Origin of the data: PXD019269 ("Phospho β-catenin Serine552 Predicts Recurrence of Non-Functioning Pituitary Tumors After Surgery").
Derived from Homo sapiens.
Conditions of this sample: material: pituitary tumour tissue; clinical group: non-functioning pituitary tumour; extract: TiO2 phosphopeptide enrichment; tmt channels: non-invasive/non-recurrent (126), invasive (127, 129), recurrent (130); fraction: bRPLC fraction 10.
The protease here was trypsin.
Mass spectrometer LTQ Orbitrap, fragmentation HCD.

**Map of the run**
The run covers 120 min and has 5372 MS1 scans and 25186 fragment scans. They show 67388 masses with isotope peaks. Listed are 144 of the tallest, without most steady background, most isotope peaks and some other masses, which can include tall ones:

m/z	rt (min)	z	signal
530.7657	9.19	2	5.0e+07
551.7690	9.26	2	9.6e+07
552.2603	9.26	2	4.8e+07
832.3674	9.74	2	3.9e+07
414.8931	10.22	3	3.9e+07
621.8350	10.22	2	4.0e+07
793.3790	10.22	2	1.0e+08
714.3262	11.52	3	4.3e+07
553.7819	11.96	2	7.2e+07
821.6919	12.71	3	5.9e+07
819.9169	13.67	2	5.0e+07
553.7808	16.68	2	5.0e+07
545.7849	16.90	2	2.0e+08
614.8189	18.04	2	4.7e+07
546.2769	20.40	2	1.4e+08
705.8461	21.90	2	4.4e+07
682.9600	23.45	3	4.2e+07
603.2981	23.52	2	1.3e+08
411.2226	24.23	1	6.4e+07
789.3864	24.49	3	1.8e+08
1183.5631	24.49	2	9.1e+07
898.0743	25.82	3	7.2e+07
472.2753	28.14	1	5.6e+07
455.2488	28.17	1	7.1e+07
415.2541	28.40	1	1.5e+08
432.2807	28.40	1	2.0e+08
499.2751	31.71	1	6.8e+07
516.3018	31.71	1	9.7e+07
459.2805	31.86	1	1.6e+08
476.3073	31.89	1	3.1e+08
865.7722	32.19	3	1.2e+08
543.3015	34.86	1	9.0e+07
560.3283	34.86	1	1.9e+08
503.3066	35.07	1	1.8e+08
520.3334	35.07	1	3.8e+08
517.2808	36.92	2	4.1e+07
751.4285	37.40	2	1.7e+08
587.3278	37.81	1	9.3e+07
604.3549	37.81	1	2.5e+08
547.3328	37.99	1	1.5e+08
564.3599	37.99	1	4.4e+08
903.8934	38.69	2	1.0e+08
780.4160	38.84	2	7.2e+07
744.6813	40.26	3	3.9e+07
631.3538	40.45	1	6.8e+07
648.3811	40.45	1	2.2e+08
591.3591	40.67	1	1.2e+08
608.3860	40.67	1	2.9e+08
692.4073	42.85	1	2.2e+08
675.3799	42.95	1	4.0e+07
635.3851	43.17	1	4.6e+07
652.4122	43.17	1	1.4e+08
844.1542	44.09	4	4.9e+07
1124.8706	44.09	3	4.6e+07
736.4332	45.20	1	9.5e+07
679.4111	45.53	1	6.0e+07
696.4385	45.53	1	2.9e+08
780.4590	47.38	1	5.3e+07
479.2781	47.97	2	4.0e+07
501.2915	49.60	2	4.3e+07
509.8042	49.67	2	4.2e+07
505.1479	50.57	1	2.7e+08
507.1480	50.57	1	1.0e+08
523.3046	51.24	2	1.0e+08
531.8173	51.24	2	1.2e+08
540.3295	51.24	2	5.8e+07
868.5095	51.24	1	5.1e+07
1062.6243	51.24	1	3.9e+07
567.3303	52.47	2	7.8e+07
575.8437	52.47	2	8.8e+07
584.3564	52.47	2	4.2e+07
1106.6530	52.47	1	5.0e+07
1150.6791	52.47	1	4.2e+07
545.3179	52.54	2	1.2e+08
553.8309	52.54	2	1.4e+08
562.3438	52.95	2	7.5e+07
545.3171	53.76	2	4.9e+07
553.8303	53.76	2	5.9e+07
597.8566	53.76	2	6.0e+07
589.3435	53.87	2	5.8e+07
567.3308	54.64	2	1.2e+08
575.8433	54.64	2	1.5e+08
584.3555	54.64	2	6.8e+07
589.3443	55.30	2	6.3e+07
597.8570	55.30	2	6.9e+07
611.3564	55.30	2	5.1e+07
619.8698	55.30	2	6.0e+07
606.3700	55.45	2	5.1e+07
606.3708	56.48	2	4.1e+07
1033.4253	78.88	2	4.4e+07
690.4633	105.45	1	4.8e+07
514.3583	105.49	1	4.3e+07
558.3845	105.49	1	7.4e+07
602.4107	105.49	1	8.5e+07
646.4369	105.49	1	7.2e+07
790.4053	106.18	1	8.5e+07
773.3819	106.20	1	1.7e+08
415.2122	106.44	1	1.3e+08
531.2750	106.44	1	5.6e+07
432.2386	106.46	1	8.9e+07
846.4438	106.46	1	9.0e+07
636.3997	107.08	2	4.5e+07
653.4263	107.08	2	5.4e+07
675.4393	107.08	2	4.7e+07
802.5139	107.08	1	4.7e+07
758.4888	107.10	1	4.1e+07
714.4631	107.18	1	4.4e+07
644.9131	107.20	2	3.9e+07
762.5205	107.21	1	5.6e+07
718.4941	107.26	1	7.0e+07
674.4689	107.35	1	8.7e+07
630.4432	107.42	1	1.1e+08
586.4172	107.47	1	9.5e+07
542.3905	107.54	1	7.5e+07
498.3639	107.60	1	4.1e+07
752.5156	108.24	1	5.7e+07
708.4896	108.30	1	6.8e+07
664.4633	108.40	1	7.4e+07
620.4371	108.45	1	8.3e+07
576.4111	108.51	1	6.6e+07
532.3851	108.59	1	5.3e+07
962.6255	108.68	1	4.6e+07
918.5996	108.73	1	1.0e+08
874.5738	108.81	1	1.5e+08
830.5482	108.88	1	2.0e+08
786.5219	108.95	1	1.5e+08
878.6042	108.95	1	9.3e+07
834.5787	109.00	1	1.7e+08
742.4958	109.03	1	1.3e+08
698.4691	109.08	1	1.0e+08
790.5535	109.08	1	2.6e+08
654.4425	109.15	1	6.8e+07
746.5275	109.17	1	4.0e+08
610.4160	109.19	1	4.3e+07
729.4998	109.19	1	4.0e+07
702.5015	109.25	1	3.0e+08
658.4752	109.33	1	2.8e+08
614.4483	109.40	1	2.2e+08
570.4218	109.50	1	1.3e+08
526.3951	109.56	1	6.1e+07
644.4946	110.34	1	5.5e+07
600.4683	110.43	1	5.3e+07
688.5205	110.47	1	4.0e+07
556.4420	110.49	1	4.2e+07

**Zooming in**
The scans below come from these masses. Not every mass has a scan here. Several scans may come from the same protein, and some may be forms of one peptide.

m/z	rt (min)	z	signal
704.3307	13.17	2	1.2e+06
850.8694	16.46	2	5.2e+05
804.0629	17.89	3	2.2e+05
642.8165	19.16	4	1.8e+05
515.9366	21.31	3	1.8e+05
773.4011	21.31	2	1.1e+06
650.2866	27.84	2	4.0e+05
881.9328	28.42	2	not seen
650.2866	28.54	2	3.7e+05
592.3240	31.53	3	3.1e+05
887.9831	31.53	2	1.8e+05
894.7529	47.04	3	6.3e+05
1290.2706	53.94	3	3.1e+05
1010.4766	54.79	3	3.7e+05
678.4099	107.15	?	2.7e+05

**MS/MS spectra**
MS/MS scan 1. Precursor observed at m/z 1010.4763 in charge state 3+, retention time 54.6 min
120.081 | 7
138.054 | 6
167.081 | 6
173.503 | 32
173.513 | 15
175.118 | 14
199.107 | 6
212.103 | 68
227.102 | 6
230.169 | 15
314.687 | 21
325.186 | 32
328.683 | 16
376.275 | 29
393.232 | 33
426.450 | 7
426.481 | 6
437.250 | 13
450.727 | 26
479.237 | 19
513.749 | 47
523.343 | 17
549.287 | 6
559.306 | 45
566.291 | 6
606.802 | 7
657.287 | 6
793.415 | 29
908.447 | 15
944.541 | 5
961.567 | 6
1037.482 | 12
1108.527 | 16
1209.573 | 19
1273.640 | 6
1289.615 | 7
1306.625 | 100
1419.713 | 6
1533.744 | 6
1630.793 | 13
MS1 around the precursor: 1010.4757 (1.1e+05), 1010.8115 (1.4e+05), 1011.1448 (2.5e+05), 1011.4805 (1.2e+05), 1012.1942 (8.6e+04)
Assigned peaks:
175.118 y1 +R
437.250 y3 +YV
566.291 y4 +E
793.415 y6 +NL
908.447 y7 +D
1037.482 y8 +E
1108.527 y9 +A
1209.573 y10 +T
1306.625 y11 +P
1419.713 y12 +L
1533.744 y13 +N
1630.793 y14 +P
393.232 b1 +[+229.1629]-Y
657.287 b3 +PS[+79.9663]
1289.615 y11-NH3
559.306 b3-H3PO4
199.107 internal PT
212.103 internal PN
325.186 internal PNL
230.169 cleaved tag
Best match: [+229.1629]-YPS[+79.9663]PPM[+15.9949]GSVSAPNLPTAEDNLEYVR (99%)

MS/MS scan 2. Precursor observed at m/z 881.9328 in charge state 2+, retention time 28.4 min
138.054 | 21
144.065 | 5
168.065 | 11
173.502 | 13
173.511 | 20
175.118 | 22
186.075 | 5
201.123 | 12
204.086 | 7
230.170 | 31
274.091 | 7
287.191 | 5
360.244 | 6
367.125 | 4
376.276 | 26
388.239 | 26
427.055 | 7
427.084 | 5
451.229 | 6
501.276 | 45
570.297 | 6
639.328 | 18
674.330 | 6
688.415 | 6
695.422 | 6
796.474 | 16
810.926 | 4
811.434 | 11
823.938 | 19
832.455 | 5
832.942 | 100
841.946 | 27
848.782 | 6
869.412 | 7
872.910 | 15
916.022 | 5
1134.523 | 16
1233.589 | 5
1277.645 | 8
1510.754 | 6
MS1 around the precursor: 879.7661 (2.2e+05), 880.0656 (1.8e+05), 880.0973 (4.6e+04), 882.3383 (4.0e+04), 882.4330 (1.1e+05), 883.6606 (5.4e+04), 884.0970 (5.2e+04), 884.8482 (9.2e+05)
Assigned peaks:
175.118 y1 +R
501.276 y4 +PQT
287.191 b1 +[+229.1629]-G
388.239 b2 +T
695.422 b5 +PPL
796.474 b6 +T
570.297 y5-H3PO4
869.412 y8-H3PO4
1277.645 y12-H3PO4
639.328 y12-H3PO4++
360.244 a2
832.942 parent-H3PO4++
230.170 cleaved tag
Best match: [+229.1629]-GTPPLTPSDS[+79.9663]PQTR (98%)

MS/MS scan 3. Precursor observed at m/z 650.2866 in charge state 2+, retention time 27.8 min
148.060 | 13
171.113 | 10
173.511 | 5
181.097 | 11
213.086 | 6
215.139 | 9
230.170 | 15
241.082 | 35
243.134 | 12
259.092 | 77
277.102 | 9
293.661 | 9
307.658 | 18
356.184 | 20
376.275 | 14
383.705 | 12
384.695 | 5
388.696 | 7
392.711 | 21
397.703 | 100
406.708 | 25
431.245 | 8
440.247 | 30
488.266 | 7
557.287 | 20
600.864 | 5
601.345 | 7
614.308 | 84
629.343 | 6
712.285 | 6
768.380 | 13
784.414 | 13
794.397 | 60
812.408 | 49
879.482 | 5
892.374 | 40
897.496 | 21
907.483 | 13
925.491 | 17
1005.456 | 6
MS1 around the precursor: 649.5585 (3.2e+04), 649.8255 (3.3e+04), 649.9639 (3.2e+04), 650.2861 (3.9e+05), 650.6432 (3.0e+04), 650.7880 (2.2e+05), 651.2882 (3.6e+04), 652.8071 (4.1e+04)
Assigned peaks:
148.060 y1 +E
277.102 y2 +E
431.245 b3 +[+229.1629]-GGS
488.266 b4 +G
712.285 b6 +S[+79.9663]G
259.092 y2-H2O
557.287 b5-H3PO4
614.308 b6-H3PO4
812.408 b8-H3PO4
892.374 b8-H2O
925.491 b9-H3PO4
1005.456 b9-H2O
230.170 cleaved tag
Best match: [+229.1629]-GGSGS[+79.9663]GPTIEE (99%)

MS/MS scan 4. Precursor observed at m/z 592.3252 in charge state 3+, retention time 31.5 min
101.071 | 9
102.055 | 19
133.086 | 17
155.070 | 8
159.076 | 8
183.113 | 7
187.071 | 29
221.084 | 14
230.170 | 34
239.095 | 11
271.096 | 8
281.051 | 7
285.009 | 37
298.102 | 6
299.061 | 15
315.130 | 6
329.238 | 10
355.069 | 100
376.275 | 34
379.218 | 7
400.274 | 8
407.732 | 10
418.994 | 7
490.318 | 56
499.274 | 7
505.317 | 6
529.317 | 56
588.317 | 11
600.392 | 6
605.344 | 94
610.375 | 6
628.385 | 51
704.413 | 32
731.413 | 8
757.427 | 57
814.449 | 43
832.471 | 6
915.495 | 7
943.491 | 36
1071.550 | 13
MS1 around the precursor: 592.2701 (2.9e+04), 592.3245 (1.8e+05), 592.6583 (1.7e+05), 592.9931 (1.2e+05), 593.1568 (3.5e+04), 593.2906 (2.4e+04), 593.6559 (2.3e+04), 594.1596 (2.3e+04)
Assigned peaks:
376.275 y1 +K[+229.1629]
490.318 y2 +N
605.344 y3 +D
704.413 y4 +V
832.471 y5 +Q
329.238 b1 +[+229.1629]-V
400.274 b2 +A
529.317 b3 +E
628.385 b4 +V
757.427 b5 +E
814.449 b6 +G
943.491 b7 +E
1071.550 b8 +Q
588.317 y3-NH3
407.732 y5-H2O++
610.375 b4-H2O
600.392 a4
915.495 a7
159.076 internal EG-CO
187.071 internal EG
315.130 internal GEQ
101.071 Q immonium
102.055 E immonium
230.170 cleaved tag
Best match: [+229.1629]-VAEVEGEQVDNK[+229.1629] (99%)

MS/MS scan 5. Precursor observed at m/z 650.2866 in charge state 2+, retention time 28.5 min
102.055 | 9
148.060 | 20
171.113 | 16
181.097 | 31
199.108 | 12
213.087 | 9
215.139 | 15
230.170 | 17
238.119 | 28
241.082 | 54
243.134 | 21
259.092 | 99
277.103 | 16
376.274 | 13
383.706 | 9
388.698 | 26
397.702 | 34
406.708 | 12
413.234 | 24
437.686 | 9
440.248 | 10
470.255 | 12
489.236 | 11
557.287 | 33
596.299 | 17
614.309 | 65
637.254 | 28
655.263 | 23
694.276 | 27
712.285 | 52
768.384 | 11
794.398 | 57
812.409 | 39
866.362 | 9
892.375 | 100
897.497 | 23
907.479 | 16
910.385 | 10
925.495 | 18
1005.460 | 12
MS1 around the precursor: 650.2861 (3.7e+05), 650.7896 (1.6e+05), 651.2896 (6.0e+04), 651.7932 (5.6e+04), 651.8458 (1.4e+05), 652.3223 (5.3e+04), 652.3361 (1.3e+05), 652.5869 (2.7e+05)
The same precursor as scan 3. A modification may sit on another residue here, which would move the fragments between the two sites. The peaks in common include scan 3's b6, y1 and y2.
Assigned peaks:
148.060 y1 +E
277.103 y2 +E
655.263 b5
712.285 b6 +G
910.385 b8 +PT
259.092 y2-H2O
413.234 b3-H3PO4
470.255 b4-H3PO4
557.287 b5-H3PO4
637.254 b5-H2O
614.309 b6-H3PO4
694.276 b6-H2O
812.409 b8-H3PO4
892.375 b8-H2O
925.495 b9-H3PO4
1005.460 b9-H2O
171.113 internal PT-CO
181.097 internal PT-H2O
199.108 internal PT
215.139 internal TI
243.134 internal IE
102.055 E immonium
230.170 cleaved tag
Best match: [+229.1629]-GGS[+79.9663]GSGPTIEE (99%)

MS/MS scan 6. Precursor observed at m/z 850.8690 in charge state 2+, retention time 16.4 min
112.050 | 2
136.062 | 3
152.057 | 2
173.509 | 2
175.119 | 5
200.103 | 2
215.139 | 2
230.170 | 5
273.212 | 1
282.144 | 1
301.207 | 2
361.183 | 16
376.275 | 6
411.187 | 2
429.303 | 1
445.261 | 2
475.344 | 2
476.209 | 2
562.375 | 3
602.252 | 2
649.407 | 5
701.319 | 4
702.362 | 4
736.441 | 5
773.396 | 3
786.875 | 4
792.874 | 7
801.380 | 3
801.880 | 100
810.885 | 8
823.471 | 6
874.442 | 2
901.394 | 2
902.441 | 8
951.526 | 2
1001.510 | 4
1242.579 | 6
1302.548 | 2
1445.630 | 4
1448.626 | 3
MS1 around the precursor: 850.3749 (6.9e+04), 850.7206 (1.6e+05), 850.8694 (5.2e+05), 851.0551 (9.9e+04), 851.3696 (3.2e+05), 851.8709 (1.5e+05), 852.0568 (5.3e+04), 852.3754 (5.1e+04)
Assigned peaks:
175.119 y1 +R
361.183 y3 +GE
476.209 y4 +D
301.207 b1 +[+229.1629]-A
445.261 b3 +GS
702.362 b5 +QE
773.396 b6 +A
902.441 b7 +E
1001.510 b8 +V
602.252 y6-H3PO4
701.319 y7-H3PO4
901.394 y9-H3PO4
1302.548 y13-H3PO4
1242.579 b11-H3PO4
273.212 a1
874.442 a7
801.880 parent-H3PO4++
230.170 cleaved tag
Best match: [+229.1629]-AGSQEAEVGS[+79.9663]DGER (99%)

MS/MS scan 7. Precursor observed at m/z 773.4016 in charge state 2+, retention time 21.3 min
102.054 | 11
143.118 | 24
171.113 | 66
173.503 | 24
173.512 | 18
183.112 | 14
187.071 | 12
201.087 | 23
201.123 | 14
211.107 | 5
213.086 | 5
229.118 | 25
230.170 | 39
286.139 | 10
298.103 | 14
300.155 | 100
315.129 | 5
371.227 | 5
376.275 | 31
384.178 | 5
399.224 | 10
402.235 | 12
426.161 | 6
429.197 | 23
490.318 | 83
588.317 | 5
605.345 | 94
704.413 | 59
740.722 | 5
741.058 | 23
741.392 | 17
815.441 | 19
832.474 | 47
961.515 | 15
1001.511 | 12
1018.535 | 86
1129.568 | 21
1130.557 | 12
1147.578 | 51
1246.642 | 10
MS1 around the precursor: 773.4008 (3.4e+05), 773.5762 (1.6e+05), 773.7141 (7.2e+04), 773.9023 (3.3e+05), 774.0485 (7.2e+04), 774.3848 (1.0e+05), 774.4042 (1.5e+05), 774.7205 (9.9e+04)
Relative to scan 4, the neutral mass is about 229.17 Da lighter. The peaks in common include scan 4's y1, y2, y3, y4 and y5. Shifted by that mass: scan 4's b2 to 171.113, b3 to 300.155, b4 to 399.224.
Assigned peaks:
376.275 y1 +K[+229.1629]
490.318 y2 +N
605.345 y3 +D
704.413 y4 +V
832.474 y5 +Q
961.515 y6 +E
1018.535 y7 +G
1147.578 y8 +E
1246.642 y9 +V
171.113 b2 +VA
300.155 b3 +E
399.224 b4 +V
588.317 y3-NH3
815.441 y5-NH3
1001.511 y7-NH3
1129.568 y8-H2O
1130.557 y8-NH3
143.118 a2
371.227 a4
187.071 internal EG
201.087 internal AE
201.123 internal EV-CO
211.107 internal EV-H2O
229.118 internal EV
286.139 internal VEG
315.129 internal GEQ
429.197 internal AEVE
102.054 E immonium
230.170 cleaved tag
Best match: VAEVEGEQVDNK[+229.1629] (99%)

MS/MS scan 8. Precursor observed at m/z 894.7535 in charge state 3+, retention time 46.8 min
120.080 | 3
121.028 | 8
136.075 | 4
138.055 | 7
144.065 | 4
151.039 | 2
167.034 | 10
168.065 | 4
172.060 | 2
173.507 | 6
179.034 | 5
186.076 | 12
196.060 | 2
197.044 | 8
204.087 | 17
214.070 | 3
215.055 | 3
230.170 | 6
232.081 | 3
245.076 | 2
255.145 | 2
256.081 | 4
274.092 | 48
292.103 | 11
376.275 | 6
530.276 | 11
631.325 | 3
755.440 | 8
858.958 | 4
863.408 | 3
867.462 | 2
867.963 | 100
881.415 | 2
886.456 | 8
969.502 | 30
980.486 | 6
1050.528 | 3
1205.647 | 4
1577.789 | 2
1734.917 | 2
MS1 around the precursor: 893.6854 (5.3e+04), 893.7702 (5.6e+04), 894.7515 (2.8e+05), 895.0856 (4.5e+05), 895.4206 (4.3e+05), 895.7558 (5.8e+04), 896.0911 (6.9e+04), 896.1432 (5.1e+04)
Assigned peaks: none made
Best match: no confident match

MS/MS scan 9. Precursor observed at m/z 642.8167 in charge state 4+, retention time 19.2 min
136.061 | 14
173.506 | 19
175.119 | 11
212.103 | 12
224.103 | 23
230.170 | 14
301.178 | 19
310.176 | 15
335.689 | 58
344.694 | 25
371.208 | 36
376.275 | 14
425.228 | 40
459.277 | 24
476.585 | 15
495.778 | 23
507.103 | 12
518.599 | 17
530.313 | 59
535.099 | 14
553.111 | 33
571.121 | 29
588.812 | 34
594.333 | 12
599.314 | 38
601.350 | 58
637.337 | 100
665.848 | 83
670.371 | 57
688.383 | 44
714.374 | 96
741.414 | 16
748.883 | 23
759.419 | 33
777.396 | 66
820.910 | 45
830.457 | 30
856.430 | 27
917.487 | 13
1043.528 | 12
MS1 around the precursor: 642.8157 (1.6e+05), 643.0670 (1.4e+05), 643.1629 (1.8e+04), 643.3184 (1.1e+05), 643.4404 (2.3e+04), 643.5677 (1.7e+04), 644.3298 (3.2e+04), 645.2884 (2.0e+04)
Assigned peaks:
175.119 y1 +R
495.778 y8++
588.812 y10++ +GE
637.337 y11++ +P
425.228 y11+++
665.848 y12++ +G
714.374 y13++ +P
476.585 y13+++
459.277 b3 +[+229.1629]-SAA
530.313 b4 +A
601.350 b5 +A
688.383 b6 +S
759.419 b7 +A
830.457 b8 +A
917.487 b9 +S
748.883 y14-H3PO4++
777.396 y15-H3PO4++
820.910 y16-H3PO4++
856.430 y17-H3PO4++
670.371 b6-H2O
741.414 b7-H2O
1043.528 b11-H3PO4
212.103 internal GPG
230.170 cleaved tag
Best match: [+229.1629]-SAAAASAASGS[+79.9663]PGPGEGSAGGEK[+229.1629]R (99%)

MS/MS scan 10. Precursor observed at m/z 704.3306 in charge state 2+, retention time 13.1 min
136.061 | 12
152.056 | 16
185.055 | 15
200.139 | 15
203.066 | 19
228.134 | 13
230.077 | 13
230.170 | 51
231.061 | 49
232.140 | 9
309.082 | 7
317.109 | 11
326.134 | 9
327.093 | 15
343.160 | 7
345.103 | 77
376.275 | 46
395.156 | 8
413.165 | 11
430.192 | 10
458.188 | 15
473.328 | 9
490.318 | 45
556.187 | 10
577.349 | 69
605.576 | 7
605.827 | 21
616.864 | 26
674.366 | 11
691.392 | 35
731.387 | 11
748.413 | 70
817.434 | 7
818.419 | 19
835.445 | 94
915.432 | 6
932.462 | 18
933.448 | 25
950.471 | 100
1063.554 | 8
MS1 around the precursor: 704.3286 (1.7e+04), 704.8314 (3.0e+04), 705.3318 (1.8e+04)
Assigned peaks:
376.275 y1 +K[+229.1629]
490.318 y2 +N
577.349 y3 +S
691.392 y4 +N
748.413 y5 +G
835.445 y6 +S
950.471 y7 +D
1063.554 y8 +L
231.061 b2 +DD
345.103 b3 +N
458.188 b4 +L
674.366 y4-NH3
731.387 y5-NH3
817.434 y6-H2O
818.419 y6-NH3
932.462 y7-H2O
933.448 y7-NH3
327.093 b3-H2O
556.187 b5-NH3
203.066 a2
317.109 a3
430.192 a4
200.139 internal NL-CO
228.134 internal NL
230.077 internal DN
343.160 internal DNL
230.170 cleaved tag
Best match: DDNLDSGNSNK[+229.1629] (99%)

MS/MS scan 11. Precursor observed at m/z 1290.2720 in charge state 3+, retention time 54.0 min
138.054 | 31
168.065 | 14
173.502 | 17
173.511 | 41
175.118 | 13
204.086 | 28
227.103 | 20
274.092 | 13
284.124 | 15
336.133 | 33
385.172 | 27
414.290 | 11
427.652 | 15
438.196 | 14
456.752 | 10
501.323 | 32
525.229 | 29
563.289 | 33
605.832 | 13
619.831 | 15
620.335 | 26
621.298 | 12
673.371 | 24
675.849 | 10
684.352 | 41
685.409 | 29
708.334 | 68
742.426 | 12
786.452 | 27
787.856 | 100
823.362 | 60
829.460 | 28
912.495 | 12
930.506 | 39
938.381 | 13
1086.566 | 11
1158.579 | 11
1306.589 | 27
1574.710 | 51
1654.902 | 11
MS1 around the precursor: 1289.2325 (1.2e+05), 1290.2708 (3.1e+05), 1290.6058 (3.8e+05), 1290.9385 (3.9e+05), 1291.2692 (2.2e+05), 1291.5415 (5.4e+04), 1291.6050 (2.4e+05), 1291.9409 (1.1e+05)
Assigned peaks:
175.118 y1 +R
414.290 b2 +[+229.1629]-LA
501.323 b3 +S
685.409 b5 +PS
742.426 b6 +G
829.460 b7 +S
930.506 b8 +T
912.495 b8-H2O
1086.566 b10-H2O
Best match: [+229.1629]-LASPSGSTSSGLEVVAPEGTSAPGGGPGTLDDS[+79.9663]ATIC[+57.0215]R at M+1 (20%) or [+229.1629]-LASPSGSTSS[+79.9663]GLEVVAPEGTSAPGGGPGTLDDSATIC[+57.0215]R at M+1 (15%) or [+229.1629]-LASPSGSTSSGLEVVAPEGTSAPGGGPGTLDDSAT[+79.9663]IC[+57.0215]R at M+1 (10%) or [+229.1629]-LASPSGSTS[+79.9663]SGLEVVAPEGTSAPGGGPGTLDDSATIC[+57.0215]R at M+1 (5%)
Positional isomers that this scan does not fully resolve.

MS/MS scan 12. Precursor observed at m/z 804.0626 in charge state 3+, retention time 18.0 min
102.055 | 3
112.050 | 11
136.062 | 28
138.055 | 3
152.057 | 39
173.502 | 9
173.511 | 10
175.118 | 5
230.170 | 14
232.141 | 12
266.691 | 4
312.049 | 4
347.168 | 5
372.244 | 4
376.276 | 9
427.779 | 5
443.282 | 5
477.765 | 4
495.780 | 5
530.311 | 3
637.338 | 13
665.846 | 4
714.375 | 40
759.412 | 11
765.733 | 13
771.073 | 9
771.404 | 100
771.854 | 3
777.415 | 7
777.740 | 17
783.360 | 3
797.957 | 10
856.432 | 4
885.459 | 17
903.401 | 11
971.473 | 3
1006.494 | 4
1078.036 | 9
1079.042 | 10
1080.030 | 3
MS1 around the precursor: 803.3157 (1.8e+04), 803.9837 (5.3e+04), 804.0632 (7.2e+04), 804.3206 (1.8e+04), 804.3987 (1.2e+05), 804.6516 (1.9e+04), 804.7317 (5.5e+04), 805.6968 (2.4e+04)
Compared with scan 9, the neutral mass is about 158.07 Da lighter. The peaks in common include that scan's y1, y8++, y11++, y12++ and y13++. Shifted by that mass: scan 9's b4 to 372.244 (b2 here), b5 to 443.282 (b3 here), b6 to 530.311 (b4 here), b9 to 759.412 (b7 here).
Assigned peaks:
175.118 y1 +R
266.691 y2++ +K[+229.1629]
495.780 y8++
637.338 y11++ +PGE
665.846 y12++ +G
714.375 y13++ +P
372.244 b2 +[+229.1629]-AA
443.282 b3 +A
530.311 b4 +S
759.412 b7 +AAS
856.432 y17-H3PO4++
1006.494 y21-H3PO4++
885.459 b9-H3PO4
771.404 parent-H3PO4+++
102.055 E immonium
230.170 cleaved tag
Best match: [+229.1629]-AAASAASGS[+79.9663]PGPGEGSAGGEK[+229.1629]R (95%)

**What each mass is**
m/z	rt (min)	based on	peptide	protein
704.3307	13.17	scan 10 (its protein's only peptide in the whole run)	DDNLDSGNSNK[+229.1629]	MDN1 (rests on one peptide)
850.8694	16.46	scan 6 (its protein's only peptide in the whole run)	[+229.1629]-AGSQEAEVGS[+79.9663]DGER	FBXO10 (rests on one peptide)
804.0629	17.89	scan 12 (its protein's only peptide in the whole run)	[+229.1629]-AAASAASGS[+79.9663]PGPGEGSAGGEK[+229.1629]R	TRIM28 (rests on one peptide)
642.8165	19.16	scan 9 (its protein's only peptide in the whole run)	[+229.1629]-SAAAASAASGS[+79.9663]PGPGEGSAGGEK[+229.1629]R	TRIM28 (rests on one peptide)
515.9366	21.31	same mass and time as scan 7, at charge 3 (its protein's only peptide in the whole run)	VAEVEGEQVDNK[+229.1629]	LETM1 (rests on one peptide)
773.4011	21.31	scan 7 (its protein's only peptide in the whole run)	VAEVEGEQVDNK[+229.1629]	LETM1 (rests on one peptide)
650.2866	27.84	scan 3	[+229.1629]-GGSGS[+79.9663]GPTIEE	HSPA1A
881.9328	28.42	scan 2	[+229.1629]-GTPPLTPSDS[+79.9663]PQTR	ZCCHC8
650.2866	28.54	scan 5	[+229.1629]-GGS[+79.9663]GSGPTIEE	HSPA1A
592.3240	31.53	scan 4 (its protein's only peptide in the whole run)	[+229.1629]-VAEVEGEQVDNK[+229.1629]	LETM1 (rests on one peptide)
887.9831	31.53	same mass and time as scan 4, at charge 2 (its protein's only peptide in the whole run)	[+229.1629]-VAEVEGEQVDNK[+229.1629]	LETM1 (rests on one peptide)
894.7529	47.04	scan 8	no label	-
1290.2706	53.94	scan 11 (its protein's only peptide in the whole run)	[+229.1629]-LASPSGSTSSGLEVVAPEGTSAPGGGPGTLDDS[+79.9663]ATIC[+57.0215]R at M+1 (only a guess)	TRIM28, if the peptide is right (rests on one peptide)
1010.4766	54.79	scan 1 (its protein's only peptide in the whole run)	[+229.1629]-YPS[+79.9663]PPM[+15.9949]GSVSAPNLPTAEDNLEYVR	CRKL (rests on one peptide)
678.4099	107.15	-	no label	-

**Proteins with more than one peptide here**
- Scans 9 and 12: 2 peptides of Transcription intermediary factor 1-beta (TRIM28, Q13263). These scans cover residues 9-32 of its 835 residues. Scan 11 may belong here too.